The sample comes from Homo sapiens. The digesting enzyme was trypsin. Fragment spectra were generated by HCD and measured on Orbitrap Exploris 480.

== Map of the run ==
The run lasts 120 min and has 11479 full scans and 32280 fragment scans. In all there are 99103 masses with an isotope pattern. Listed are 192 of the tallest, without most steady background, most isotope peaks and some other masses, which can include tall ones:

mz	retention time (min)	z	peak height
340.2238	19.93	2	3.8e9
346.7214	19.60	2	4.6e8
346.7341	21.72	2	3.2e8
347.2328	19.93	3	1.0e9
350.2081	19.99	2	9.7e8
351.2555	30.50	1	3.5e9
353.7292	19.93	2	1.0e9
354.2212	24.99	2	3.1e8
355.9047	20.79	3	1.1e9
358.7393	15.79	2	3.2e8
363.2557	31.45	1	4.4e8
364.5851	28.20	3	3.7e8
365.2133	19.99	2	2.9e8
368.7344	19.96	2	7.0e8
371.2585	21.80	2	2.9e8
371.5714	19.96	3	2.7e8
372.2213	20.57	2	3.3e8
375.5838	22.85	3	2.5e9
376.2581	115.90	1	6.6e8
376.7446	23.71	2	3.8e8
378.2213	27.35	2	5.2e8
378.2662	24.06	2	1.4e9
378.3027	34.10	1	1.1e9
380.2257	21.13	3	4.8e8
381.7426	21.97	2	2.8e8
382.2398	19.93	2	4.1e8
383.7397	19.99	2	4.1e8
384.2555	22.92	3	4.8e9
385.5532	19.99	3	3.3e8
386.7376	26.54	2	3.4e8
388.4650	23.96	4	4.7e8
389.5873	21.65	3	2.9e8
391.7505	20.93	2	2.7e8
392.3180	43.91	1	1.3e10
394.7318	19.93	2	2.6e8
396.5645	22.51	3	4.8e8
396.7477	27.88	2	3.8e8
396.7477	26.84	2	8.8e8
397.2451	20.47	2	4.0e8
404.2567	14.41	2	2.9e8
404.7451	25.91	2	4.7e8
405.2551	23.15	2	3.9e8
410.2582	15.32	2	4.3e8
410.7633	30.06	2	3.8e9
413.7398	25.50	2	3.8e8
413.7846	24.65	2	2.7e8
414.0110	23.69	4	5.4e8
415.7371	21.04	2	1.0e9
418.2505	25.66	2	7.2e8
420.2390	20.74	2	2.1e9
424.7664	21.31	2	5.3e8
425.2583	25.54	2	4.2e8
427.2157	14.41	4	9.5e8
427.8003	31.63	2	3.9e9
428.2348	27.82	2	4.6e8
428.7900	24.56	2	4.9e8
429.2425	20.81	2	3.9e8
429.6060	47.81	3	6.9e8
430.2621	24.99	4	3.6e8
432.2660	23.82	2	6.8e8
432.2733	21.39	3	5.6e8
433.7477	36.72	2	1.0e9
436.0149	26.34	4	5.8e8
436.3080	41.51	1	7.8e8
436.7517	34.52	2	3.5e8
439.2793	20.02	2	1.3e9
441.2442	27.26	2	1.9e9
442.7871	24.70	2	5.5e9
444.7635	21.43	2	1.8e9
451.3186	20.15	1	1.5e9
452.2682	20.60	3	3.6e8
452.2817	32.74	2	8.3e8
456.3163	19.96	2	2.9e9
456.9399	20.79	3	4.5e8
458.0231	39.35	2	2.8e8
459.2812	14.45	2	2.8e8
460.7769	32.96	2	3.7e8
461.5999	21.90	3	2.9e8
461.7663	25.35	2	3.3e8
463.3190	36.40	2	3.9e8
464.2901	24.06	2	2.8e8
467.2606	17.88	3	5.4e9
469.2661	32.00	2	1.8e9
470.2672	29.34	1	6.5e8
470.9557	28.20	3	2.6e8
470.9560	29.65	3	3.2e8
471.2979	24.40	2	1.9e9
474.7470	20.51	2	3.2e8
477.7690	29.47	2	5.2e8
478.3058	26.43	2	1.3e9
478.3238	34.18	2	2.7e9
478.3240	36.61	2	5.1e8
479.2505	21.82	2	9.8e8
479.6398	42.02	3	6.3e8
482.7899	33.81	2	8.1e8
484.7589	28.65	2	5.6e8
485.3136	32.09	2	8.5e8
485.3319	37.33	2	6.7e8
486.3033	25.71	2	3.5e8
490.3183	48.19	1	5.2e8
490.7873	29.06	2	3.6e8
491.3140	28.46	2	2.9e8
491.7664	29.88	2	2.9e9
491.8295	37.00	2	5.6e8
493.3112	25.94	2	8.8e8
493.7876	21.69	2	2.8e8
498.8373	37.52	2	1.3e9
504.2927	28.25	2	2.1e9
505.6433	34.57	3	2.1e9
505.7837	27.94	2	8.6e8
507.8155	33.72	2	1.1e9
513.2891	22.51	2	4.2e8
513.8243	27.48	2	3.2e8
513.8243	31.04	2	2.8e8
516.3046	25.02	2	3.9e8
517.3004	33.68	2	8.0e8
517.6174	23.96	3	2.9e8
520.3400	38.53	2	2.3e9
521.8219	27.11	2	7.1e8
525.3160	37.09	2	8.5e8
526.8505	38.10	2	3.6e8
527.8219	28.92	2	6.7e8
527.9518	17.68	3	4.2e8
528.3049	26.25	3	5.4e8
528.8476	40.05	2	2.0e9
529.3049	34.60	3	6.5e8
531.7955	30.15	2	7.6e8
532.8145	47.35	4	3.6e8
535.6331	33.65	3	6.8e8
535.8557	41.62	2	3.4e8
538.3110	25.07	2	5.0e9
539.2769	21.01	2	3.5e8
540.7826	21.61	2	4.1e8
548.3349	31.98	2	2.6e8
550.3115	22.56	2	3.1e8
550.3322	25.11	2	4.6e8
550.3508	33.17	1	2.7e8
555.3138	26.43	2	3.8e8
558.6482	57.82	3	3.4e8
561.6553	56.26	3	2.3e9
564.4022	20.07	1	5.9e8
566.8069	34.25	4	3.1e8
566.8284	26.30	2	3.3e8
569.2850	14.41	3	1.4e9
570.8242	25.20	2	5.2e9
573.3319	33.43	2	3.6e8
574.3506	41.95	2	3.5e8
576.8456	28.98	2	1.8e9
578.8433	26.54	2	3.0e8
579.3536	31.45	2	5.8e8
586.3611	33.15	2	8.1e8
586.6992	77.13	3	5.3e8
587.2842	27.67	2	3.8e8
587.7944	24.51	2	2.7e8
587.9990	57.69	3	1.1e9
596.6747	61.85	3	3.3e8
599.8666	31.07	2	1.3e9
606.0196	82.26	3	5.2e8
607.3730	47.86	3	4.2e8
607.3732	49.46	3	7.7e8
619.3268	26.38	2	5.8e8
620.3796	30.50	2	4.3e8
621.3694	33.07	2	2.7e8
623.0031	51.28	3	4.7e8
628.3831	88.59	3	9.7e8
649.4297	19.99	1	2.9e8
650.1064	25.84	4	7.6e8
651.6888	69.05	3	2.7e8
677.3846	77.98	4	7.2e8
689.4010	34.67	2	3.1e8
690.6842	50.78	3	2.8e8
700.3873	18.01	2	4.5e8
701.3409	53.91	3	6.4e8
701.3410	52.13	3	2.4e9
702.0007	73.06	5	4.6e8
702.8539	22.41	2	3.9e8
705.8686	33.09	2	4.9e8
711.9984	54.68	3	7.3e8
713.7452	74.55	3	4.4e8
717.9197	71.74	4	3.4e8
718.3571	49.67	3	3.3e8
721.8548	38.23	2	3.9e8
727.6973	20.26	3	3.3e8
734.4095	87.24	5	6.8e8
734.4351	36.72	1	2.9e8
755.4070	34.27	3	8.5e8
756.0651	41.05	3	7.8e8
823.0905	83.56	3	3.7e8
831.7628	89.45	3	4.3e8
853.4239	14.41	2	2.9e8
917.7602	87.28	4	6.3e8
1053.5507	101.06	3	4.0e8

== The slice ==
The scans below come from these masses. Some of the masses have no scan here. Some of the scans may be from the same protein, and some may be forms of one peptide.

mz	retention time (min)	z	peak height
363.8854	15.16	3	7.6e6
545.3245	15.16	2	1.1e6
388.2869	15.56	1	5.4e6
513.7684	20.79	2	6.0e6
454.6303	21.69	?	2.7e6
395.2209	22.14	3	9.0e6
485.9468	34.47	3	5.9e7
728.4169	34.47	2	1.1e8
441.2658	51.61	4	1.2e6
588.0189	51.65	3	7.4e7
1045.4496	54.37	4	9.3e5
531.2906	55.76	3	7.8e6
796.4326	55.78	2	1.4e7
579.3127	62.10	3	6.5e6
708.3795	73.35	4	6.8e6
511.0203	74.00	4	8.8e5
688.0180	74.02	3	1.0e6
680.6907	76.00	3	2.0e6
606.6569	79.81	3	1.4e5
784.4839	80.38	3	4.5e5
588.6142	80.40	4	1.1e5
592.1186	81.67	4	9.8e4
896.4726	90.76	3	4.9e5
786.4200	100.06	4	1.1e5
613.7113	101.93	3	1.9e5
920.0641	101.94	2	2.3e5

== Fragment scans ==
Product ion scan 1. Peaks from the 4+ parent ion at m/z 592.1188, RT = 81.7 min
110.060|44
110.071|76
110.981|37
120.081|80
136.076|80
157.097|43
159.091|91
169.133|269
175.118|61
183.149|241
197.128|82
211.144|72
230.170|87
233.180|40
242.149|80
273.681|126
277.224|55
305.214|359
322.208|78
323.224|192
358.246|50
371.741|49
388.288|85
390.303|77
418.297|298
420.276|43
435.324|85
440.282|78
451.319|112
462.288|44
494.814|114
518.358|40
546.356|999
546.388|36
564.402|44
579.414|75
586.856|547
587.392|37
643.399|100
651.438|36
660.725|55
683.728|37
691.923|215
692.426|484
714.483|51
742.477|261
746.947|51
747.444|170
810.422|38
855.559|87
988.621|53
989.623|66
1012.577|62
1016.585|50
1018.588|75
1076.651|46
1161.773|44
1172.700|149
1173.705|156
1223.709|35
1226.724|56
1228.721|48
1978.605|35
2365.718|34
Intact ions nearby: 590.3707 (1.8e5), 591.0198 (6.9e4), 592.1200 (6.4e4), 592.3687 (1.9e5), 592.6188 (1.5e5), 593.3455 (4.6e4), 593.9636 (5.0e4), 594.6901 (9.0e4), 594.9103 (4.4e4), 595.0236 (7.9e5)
Fragment ions: no assignments
Peptide: unidentified

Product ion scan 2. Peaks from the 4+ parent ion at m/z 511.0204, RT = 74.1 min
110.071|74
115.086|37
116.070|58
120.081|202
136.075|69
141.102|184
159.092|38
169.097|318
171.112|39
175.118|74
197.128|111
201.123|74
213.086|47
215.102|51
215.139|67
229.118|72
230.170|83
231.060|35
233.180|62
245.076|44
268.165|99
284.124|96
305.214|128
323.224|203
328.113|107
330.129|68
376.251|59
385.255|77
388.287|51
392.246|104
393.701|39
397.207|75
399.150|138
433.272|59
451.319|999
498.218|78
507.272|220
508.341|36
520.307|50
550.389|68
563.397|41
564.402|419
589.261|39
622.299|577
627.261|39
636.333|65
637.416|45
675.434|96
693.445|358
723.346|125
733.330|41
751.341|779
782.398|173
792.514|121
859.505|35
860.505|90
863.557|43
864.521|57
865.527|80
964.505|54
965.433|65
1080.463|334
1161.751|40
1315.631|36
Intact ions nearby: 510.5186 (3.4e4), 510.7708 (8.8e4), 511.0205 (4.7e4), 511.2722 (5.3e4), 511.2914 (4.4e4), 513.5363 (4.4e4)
Fragment ions: 141.102 int(PA-CO); 169.097 int(PA); 171.112 int(AV); 201.123 int(EV-CO); 213.086 int(DP); 215.102 int(VD); 229.118 int(EV); 231.060 int(DD); 245.076 int(DE); 268.165 int(PAV); 284.124 int(DPA); 305.214 cleaved tag; 328.113 int(DDP); 330.129 int(VDD); 392.246 b1+; 397.207 int(PAVE); 399.150 int(DDPA); 451.319 y1+; 507.272 b2+; 564.402 y2+; 622.299 b3+; 675.434 y3-H2O+; 693.445 y3+; 723.346 a4+; 733.330 b4-H2O+; 751.341 b4+; 792.514 y4+; 863.557 y5+; 965.433 b6+; 1080.463 b7+
Peptide: (+304.21)-SDDEVDDPAVELK(+304.21) via the M+1 peak
Conf.: firm, 99%

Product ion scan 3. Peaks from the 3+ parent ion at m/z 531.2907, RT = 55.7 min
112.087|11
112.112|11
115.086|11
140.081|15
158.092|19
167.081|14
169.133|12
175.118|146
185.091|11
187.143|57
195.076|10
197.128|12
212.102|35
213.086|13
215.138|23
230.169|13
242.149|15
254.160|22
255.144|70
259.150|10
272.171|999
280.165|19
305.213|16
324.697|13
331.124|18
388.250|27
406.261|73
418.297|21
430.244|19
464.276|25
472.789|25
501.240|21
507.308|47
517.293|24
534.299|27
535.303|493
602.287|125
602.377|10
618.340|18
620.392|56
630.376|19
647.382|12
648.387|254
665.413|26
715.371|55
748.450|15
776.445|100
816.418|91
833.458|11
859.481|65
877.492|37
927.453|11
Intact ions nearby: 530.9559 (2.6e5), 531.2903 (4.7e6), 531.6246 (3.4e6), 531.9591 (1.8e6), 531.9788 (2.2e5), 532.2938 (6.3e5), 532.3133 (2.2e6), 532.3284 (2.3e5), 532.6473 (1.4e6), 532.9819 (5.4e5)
Fragment ions: 112.087 imm. R-NH3; 158.092 y1-NH3+; 175.118 y1+; 185.091 int(DP-CO); 187.143 int(TI-CO); 197.128 int(TI-H2O); 213.086 int(DP); 215.138 int(TI); 242.149 int(LQ); 254.160 y2-H2O+; 255.144 y2-NH3+; 272.171 y2+; 305.213 cleaved tag; 331.124 int(TND); 406.261 b1+; 501.240 y4+; 507.308 a2+; 517.293 b2-H2O+; 535.303 b2+; 602.287 y5+; 620.392 a3+; 630.376 b3-H2O+; 648.387 b3+; 715.371 y6+; 748.450 a4+; 776.445 b4+; 816.418 y7+; 859.481 b5-H2O+; 877.492 b5+; 927.453 y8-NH3+
Peptide: (+304.21)-TELQTITNDPR
Conf.: firm, 99%

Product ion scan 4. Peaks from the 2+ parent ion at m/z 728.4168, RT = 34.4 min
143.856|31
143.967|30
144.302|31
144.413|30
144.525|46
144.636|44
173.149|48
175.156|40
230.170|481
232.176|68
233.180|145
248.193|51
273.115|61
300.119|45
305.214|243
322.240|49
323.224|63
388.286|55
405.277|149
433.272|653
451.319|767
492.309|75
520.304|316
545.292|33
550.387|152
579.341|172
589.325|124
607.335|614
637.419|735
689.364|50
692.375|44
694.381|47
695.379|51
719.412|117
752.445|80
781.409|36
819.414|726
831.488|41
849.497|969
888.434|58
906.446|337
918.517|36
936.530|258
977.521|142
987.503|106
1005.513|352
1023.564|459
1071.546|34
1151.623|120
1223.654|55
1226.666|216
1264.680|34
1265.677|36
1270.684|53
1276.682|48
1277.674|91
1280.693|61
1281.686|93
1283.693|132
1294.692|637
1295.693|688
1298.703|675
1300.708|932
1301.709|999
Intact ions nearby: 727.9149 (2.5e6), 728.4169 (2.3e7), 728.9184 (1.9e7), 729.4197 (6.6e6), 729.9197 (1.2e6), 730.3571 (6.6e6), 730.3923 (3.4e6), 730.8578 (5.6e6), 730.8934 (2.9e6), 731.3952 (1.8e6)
Fragment ions: 300.119 int(SPD); 305.214 cleaved tag; 405.277 a1+; 433.272 b1+; 451.319 y1+; 492.309 a2+; 520.304 b2+; 550.387 y2+; 579.341 a3+; 589.325 b3-H2O+; 607.335 b3+; 637.419 y3+; 719.412 precursor-H2O++; 752.445 y4+; 819.414 b5+; 831.488 y5-H2O+; 849.497 y5+; 888.434 b6-H2O+; 906.446 b6+; 918.517 y6-H2O+; 936.530 y6+; 977.521 a7+; 987.503 b7-H2O+; 1005.513 b7+; 1023.564 y7+
Peptide: (+304.21)-QSSPDSVK(+304.21)
Conf.: firm, 99%

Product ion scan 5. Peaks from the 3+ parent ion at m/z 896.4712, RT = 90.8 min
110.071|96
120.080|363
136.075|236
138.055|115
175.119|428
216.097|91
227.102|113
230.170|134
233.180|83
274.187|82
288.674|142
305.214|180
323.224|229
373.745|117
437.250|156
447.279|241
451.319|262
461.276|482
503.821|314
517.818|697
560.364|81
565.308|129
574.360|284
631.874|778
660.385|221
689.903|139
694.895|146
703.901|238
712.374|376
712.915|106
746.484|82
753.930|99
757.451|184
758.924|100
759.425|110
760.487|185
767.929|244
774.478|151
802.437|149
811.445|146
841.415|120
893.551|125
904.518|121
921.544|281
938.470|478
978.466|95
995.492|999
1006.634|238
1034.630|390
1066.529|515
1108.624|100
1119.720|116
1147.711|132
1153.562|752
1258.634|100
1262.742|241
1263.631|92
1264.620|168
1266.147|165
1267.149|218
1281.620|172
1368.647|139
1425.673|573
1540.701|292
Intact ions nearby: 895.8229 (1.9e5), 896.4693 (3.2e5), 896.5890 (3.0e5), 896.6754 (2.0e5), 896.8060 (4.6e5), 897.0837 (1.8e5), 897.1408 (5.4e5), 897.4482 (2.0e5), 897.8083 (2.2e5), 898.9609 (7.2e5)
Fragment ions: 120.080 imm. F; 136.075 imm. Y; 175.119 y1+; 216.097 int(SQ); 227.102 int(PE); 274.187 y2+; 288.674 b2++; 305.214 cleaved tag; 437.250 y3+; 461.276 b5++; 517.818 b6++; 565.308 y4+; 574.360 b7++; 631.874 b8++; 660.385 b9++; 694.895 b10-H2O++; 703.901 b10++; 712.374 y5+; 746.484 a4+; 757.451 b4-NH3+; 758.924 b11-H2O++; 759.425 b11-H2O++ isotope; 767.929 b11++; 774.478 b4+; 802.437 b12-H2O++; 811.445 b12++; 841.415 y6+; 893.551 a5+; 904.518 b5-NH3+; 921.544 b5+; 938.470 y7+; 978.466 y8-NH3+; 995.492 y8+; 1006.634 a6+; 1034.630 b6+; 1066.529 y9+; 1119.720 a7+; 1147.711 b7+; 1153.562 y10+; 1262.742 b8+; 1281.620 y11+; 1368.647 y12+; 1425.673 y13+; 1540.701 y14+
Peptide: (+304.21)-RDVVFLIDGSQSAGPEFQYVR
Conf.: firm, 99%

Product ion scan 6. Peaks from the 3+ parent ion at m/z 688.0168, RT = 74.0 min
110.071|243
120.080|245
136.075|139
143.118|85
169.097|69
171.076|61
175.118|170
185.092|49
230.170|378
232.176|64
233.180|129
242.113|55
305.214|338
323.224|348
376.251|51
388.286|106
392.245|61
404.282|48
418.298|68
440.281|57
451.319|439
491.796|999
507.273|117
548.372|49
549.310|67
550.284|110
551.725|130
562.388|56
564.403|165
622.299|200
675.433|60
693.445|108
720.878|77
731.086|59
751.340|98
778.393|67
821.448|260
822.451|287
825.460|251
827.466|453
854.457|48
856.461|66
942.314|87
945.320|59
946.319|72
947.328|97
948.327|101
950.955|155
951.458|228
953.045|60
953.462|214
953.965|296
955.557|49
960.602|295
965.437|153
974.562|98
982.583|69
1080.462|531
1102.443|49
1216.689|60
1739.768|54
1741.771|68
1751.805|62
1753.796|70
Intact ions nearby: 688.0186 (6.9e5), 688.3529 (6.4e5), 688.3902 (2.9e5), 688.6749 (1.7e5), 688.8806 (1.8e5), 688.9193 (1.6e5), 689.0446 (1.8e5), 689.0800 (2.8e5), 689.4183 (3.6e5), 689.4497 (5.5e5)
Fragment ions: 305.214 cleaved tag; 392.245 b1+; 451.319 y1+; 507.273 b2+; 549.310 y7++; 564.403 y2+; 622.299 b3+; 675.433 y3-H2O+; 693.445 y3+; 720.878 y10++; 751.340 b4+; 778.393 y11++; 960.602 y6+; 965.437 b6+; 1102.443 b7+
Peptide: (+304.21)-SDDEVDDPAVELK(+304.21) and a sodium ion in place of a proton (+21.982 Da), position not fixed by the fragments
Conf.: good, 90%

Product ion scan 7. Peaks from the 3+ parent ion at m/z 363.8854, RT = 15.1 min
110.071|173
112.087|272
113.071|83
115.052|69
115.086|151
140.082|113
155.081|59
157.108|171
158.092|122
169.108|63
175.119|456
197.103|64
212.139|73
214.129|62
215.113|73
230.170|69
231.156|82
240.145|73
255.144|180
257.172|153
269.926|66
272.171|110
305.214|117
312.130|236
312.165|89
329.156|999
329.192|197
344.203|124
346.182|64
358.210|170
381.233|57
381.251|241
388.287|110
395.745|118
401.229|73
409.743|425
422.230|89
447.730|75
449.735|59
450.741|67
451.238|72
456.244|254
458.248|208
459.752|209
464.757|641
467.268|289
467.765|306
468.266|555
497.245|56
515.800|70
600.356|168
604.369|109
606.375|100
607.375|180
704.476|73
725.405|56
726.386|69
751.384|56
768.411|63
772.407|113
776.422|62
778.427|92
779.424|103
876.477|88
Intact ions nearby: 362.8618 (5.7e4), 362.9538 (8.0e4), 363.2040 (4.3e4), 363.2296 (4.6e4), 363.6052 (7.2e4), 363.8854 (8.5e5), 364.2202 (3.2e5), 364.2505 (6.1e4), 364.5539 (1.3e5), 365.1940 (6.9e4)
Fragment ions: 112.087 imm. R-NH3; 157.108 y1-H2O+; 158.092 y1-NH3+; 175.119 y1+; 197.103 b2-NH3+; 214.129 b2+; 255.144 y2-NH3+; 272.171 y2+; 305.214 cleaved tag; 312.130 b3-NH3+; 312.165 y3-NH3+; 329.156 b3+; 329.192 y3+; 358.210 precursor-NH3+++; 381.233 b4++; 381.251 y4++; 401.229 b5-NH3++; 409.743 b5++
Peptide: RGDK(+304.21)GPR
Conf.: firm, 99%

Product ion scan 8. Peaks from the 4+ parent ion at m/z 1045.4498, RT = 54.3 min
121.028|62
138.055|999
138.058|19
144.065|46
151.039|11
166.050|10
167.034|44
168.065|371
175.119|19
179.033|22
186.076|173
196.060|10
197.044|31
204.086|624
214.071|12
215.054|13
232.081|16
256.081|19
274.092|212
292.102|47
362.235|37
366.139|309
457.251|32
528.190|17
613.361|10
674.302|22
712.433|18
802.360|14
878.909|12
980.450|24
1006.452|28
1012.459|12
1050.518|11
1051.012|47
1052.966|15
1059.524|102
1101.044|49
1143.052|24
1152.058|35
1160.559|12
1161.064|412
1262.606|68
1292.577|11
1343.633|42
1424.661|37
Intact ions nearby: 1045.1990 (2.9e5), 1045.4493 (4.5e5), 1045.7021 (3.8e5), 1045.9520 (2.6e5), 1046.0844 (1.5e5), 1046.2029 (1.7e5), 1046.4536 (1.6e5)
Fragment ions: 138.055 HexNAc fragment; 144.065 HexNAc fragment; 168.065 HexNAc-2H2O; 175.119 y1+; 186.076 HexNAc-H2O; 204.086 HexNAc; 362.235 b1+; 366.139 HexHexNAc; 457.251 y4+; 528.190 Hex2HexNAc; 613.361 b4+; 674.302 y6+; 712.433 b5+; 802.360 y7+; 878.909 y17++; 1006.452 y9+; 1059.524 Y0++; 1161.064 Y1++; 1262.606 Y2++; 1292.577 y12+; 1343.633 Y3++; 1424.661 Y4++
Peptide: (+304.21)-GPPGVNGTQGFQGC(+57.02)PGQR plus an N-glycan near 2061 Da; its composition is open
Conf.: good, 90%

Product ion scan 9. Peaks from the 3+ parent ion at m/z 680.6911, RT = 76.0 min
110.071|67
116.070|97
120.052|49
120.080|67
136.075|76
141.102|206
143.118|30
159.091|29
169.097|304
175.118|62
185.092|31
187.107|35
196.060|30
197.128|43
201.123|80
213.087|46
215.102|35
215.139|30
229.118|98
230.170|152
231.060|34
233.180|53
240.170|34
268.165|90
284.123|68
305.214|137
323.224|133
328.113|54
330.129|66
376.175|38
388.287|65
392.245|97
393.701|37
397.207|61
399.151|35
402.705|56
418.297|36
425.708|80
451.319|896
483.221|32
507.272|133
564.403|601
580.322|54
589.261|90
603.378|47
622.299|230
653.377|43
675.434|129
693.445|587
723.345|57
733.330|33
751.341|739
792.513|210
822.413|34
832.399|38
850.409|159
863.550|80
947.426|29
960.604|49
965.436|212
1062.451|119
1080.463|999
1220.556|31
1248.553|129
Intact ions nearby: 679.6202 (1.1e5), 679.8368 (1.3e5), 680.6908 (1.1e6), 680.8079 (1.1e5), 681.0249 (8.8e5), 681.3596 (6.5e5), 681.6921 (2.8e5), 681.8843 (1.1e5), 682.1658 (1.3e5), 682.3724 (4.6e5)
Relative to scan 6, the neutral mass is about 21.98 Da lighter. Recurring here: scan 6's b2+, b3+, b4+, b6+, y1+, y2+, y3+ and y6+. Moved by the same mass: scan 6's b7+ to 1080.463.
Fragment ions: 141.102 int(PA-CO); 169.097 int(PA); 185.092 int(DP-CO); 187.107 int(VD-CO); 201.123 int(EV-CO); 213.087 int(DP); 215.102 int(VD); 229.118 int(EV); 231.060 int(DD); 268.165 int(PAV); 284.123 int(DPA); 305.214 cleaved tag; 328.113 int(DDP); 330.129 int(VDD); 392.245 b1+; 397.207 int(PAVE); 399.151 int(DDPA); 451.319 y1+; 507.272 b2+; 564.403 y2+; 622.299 b3+; 675.434 y3-H2O+; 693.445 y3+; 723.345 a4+; 733.330 b4-H2O+; 751.341 b4+; 792.513 y4+; 822.413 a5+; 832.399 b5-H2O+; 850.409 b5+; 863.550 y5+; 947.426 b6-H2O+; 960.604 y6+; 965.436 b6+; 1062.451 b7-H2O+; 1080.463 b7+; 1220.556 a9+; 1248.553 b9+
Peptide: (+304.21)-SDDEVDDPAVELK(+304.21)
Conf.: firm, 99%

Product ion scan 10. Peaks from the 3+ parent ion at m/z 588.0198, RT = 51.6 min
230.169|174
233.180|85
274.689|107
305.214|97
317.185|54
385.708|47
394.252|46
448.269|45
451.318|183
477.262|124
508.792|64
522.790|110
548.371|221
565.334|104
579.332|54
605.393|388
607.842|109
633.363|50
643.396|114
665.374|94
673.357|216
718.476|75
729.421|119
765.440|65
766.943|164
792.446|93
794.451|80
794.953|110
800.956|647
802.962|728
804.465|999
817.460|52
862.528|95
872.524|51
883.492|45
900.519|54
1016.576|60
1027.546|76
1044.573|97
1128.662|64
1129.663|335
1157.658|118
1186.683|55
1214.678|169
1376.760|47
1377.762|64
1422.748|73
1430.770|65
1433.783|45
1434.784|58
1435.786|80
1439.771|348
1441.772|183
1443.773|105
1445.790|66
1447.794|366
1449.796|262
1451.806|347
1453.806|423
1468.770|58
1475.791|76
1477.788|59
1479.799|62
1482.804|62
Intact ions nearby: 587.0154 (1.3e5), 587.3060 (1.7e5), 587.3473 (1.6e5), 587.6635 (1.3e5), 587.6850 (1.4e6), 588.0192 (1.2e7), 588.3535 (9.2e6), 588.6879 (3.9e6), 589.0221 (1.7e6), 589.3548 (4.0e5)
Fragment ions: 274.689 y2++; 305.214 cleaved tag; 317.185 b3++; 385.708 b5-NH3++; 394.252 y5-H2O++; 451.318 y1+; 477.262 b2+; 522.790 b8++; 548.371 y2+; 579.332 b9++; 605.393 y3+; 607.842 b10++; 633.363 b3+; 643.396 y10++; 673.357 b4-NH3+; 718.476 y4+; 862.528 y6+; 872.524 a6+; 883.492 b6-NH3+; 900.519 b6+; 1016.576 a8+; 1027.546 b8-NH3+; 1044.573 b8+; 1129.663 a9+; 1157.658 b9+; 1186.683 a10+; 1214.678 b10+
Peptide: (+304.21)-GDRGPIGSIGPK(+304.21)
Conf.: firm, 99%

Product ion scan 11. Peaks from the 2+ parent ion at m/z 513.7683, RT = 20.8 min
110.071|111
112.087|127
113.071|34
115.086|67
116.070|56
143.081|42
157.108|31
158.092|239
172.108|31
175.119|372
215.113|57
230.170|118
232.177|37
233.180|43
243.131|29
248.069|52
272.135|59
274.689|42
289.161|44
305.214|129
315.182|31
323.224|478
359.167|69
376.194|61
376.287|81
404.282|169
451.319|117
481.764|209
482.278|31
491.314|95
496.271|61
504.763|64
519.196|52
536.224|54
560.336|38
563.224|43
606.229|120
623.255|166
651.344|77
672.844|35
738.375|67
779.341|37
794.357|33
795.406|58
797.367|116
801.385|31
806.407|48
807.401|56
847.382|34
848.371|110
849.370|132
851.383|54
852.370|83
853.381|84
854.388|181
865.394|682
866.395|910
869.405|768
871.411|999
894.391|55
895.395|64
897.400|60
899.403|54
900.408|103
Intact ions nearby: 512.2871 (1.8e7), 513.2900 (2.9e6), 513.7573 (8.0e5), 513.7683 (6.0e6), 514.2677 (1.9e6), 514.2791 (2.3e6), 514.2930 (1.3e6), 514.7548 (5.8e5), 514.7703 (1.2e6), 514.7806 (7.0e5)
Fragment ions: 112.087 imm. R-NH3; 157.108 y1-H2O+; 158.092 y1-NH3+; 175.119 y1+; 215.113 y2-NH3+; 272.135 y3-NH3+; 289.161 y3+; 305.214 cleaved tag; 359.167 y4-NH3+; 376.194 y4+; 376.287 a1+; 404.282 b1+; 491.314 b2+; 504.763 precursor-H2O++; 519.196 y5-NH3+; 536.224 y5+; 606.229 y6-NH3+; 623.255 y6+; 651.344 b3+; 738.375 b4+
Peptide: (+304.21)-VSC(+57.02)SGGR
Conf.: firm, 99%

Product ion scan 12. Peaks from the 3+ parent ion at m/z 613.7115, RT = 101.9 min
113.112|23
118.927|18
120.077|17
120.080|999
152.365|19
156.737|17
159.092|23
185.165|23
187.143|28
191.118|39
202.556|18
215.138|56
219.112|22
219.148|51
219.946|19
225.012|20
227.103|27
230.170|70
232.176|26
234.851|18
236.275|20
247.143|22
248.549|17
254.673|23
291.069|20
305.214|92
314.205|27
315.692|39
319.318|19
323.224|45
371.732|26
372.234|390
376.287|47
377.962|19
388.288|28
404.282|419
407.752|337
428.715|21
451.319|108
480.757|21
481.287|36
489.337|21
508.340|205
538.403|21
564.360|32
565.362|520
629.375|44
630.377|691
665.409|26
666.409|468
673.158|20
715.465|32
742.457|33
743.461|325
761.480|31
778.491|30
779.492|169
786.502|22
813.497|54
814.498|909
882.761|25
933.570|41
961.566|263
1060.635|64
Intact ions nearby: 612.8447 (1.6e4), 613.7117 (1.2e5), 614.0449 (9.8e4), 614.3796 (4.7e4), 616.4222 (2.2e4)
Fragment ions: 120.080 imm. F; 187.143 int(IT-CO); 191.118 int(AF-CO); 215.138 int(IT); 219.112 int(AF); 219.148 int(FV-CO); 227.103 int(PQ(+0.98)); 247.143 int(FV); 254.673 y2++; 305.214 cleaved tag; 314.205 int(VIT); 376.287 a1+; 404.282 b1+; 451.319 y1+; 508.340 y2+; 565.362 y3+; 630.377 b3+; 666.409 y4+; 715.465 a4+; 743.461 b4+; 761.480 y5-H2O+; 779.492 y5+; 786.502 a5+; 814.498 b5+; 933.570 a6+; 961.566 b6+; 1060.635 b7+
Peptide: (+304.21)-VPQ(+0.98)IAFVITGGK(+304.21)
Conf.: good, 95%

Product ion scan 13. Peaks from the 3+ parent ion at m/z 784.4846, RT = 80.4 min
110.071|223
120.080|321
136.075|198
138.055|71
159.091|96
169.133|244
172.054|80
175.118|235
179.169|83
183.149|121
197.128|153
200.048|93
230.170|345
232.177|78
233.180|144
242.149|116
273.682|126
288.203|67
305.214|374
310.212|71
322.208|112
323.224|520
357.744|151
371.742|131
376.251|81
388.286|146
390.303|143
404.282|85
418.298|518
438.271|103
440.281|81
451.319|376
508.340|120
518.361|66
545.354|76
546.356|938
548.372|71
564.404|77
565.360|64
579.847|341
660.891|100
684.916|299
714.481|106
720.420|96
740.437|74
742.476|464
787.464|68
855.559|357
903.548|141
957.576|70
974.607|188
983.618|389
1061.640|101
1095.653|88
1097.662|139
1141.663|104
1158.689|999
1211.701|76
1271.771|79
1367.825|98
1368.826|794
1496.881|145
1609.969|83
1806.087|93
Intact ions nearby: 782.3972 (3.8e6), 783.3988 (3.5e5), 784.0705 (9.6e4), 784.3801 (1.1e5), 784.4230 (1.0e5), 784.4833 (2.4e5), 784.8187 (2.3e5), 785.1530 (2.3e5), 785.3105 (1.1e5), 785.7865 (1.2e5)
Fragment ions: 169.133 int(PV-CO); 175.118 y1+; 197.128 int(PV); 242.149 int(LQ); 305.214 cleaved tag; 310.212 int(PVL); 390.303 a1+; 418.298 b1+; 438.271 int(QPVL); 518.361 a2+; 546.356 b2+; 579.847 y9++; 684.916 y11++; 714.481 a4+; 740.437 y12-NH3++; 742.476 b4+; 855.559 b5+; 903.548 y15++; 957.576 y7-NH3+; 974.607 y7+; 983.618 b6+; 1061.640 y8+; 1141.663 y9-NH3+; 1158.689 y9+; 1271.771 y10+; 1368.826 y11+; 1496.881 y12+; 1609.969 y13+; 1806.087 y15+
Peptide: (+304.21)-LQPVLQPLPSPGVGGK(+304.21)R
Conf.: firm, 99%

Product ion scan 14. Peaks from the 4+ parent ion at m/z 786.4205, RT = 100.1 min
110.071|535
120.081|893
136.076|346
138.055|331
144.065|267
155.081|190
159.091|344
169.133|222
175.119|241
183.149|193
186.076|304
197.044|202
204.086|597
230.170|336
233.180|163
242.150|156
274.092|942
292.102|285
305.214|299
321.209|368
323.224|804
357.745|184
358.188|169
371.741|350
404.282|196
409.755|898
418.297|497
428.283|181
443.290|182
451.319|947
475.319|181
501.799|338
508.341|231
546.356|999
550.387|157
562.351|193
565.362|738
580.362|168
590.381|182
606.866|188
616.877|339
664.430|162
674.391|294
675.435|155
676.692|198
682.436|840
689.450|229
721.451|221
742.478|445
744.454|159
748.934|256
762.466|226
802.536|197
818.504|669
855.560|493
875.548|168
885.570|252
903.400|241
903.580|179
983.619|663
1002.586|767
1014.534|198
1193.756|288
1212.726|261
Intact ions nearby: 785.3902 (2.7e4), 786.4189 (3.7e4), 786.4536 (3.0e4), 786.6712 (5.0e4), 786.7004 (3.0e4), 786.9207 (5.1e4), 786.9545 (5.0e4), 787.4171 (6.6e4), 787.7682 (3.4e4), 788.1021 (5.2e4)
Fragment ions: no assignments
Peptide: no confident match

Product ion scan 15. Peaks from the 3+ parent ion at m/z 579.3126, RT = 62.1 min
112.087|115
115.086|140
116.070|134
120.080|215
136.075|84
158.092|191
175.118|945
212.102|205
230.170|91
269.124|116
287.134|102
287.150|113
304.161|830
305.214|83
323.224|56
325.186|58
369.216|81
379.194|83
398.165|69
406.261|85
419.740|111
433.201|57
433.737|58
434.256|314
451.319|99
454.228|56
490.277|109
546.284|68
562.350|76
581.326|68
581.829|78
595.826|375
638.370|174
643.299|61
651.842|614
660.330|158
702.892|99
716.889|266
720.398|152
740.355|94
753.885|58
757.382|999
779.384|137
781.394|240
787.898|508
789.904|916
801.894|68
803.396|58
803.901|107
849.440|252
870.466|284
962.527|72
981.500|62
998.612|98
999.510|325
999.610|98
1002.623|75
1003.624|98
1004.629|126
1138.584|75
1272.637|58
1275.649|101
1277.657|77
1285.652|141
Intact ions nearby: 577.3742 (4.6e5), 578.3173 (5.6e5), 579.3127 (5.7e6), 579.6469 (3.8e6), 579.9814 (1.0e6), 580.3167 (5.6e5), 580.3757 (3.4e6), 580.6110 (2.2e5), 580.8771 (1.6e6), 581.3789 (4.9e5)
Fragment ions: 112.087 imm. R-NH3; 120.080 imm. F; 158.092 y1-NH3+; 175.118 y1+; 212.102 int(PN); 287.134 y2-NH3+; 304.161 y2+; 305.214 cleaved tag; 325.186 int(LPN); 369.216 b3++; 379.194 y6++; 406.261 a1+; 433.201 y3+; 433.737 b4++; 434.256 b1+; 454.228 int(ELPN); 490.277 b5++; 546.284 y4+; 581.326 b2+; 595.826 b7++; 643.299 y5-NH3+; 651.842 y10++; 660.330 y5+; 716.889 b9++; 720.398 b3-NH3+; 740.355 y6-NH3+; 757.382 y6+; 849.440 b4-NH3+; 870.466 y7+; 962.527 b5-NH3+; 981.500 y8-H2O+; 999.510 y8+; 1138.584 y9-NH3+; 1285.652 y10-NH3+
Peptide: (+304.21)-EFRELPNIEER
Conf.: firm, 99%

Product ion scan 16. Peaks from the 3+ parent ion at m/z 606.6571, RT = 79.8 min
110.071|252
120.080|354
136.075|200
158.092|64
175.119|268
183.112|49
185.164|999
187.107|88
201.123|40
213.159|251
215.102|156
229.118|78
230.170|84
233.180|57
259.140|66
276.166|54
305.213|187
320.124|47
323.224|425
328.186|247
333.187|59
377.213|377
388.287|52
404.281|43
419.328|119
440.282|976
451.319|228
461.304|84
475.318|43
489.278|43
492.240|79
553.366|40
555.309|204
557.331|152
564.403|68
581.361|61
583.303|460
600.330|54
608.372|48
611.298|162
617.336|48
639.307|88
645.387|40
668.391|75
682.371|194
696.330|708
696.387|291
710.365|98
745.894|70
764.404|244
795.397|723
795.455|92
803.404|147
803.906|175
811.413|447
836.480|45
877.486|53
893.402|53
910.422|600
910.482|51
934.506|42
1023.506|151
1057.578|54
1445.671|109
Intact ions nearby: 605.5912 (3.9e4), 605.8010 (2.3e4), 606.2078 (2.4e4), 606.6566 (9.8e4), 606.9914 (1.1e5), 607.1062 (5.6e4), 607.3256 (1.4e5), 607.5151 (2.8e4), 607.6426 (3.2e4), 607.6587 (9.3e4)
Fragment ions: 120.080 imm. F; 136.075 imm. Y; 158.092 y1-NH3+; 175.119 y1+; 259.140 y2-NH3+; 276.166 y2+; 305.213 cleaved tag; 320.124 int(GFD); 328.186 int(LDV); 377.213 y3+; 492.240 y4+; 639.307 y5+; 696.330 y6+; 795.397 y7+; 795.455 b4+; 893.402 y8-NH3+; 910.422 y8+; 1023.506 y9+
Peptide: (+304.21)-LVDYLDVGFDTTR
Conf.: firm, 98%

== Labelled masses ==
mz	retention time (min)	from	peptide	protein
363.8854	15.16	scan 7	RGDK(+304.21)GPR	COL6A3
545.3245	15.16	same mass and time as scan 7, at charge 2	RGDK(+304.21)GPR	COL6A3
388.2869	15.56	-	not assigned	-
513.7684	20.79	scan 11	(+304.21)-VSC(+57.02)SGGR	COL6A3
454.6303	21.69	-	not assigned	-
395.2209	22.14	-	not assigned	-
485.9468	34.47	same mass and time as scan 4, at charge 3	(+304.21)-QSSPDSVK(+304.21)	COL6A3
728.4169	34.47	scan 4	(+304.21)-QSSPDSVK(+304.21)	COL6A3
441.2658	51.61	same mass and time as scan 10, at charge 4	(+304.21)-GDRGPIGSIGPK(+304.21)	COL6A3
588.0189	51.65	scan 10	(+304.21)-GDRGPIGSIGPK(+304.21)	COL6A3
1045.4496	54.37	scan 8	(+304.21)-GPPGVNGTQGFQGC(+57.02)PGQR with an N-glycan of about 2061 Da, composition not settled	COL6A3
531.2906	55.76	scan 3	(+304.21)-TELQTITNDPR	COL6A3
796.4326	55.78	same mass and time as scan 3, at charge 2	(+304.21)-TELQTITNDPR	COL6A3
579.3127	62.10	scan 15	(+304.21)-EFRELPNIEER	COL6A3
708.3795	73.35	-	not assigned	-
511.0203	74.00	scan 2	(+304.21)-SDDEVDDPAVELK(+304.21) via the M+1 peak	COL6A3
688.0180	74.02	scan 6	(+304.21)-SDDEVDDPAVELK(+304.21) with a sodium ion in place of a proton (+21.982 Da) (unlocalised)	COL6A3
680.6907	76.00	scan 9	(+304.21)-SDDEVDDPAVELK(+304.21)	COL6A3
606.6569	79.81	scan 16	(+304.21)-LVDYLDVGFDTTR	COL6A3
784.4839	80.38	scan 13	(+304.21)-LQPVLQPLPSPGVGGK(+304.21)R	COL6A3
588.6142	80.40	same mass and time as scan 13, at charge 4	(+304.21)-LQPVLQPLPSPGVGGK(+304.21)R	COL6A3
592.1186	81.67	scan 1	not assigned	-
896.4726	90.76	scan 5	(+304.21)-RDVVFLIDGSQSAGPEFQYVR	COL6A3
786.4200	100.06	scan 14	not assigned	-
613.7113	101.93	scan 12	(+304.21)-VPQ(+0.98)IAFVITGGK(+304.21)	COL6A3
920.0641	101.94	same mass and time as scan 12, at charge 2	(+304.21)-VPQ(+0.98)IAFVITGGK(+304.21)	COL6A3

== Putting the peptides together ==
- Scans 2, 3, 4, 5, 6, 7, 8, 9, 10, 11, 12, 13, 15 and 16: 12 peptides of Collagen alpha-3(VI) chain (COL6A3, P12111). These scans cover residues 1216-1252, 1258-1270, 1348-1360, 1581-1591, 1598-1608, 1743-1754, 1875-1881, 1939-1946, 2041-2052, 2074-2091 and 2136-2142 of its 3177 residues.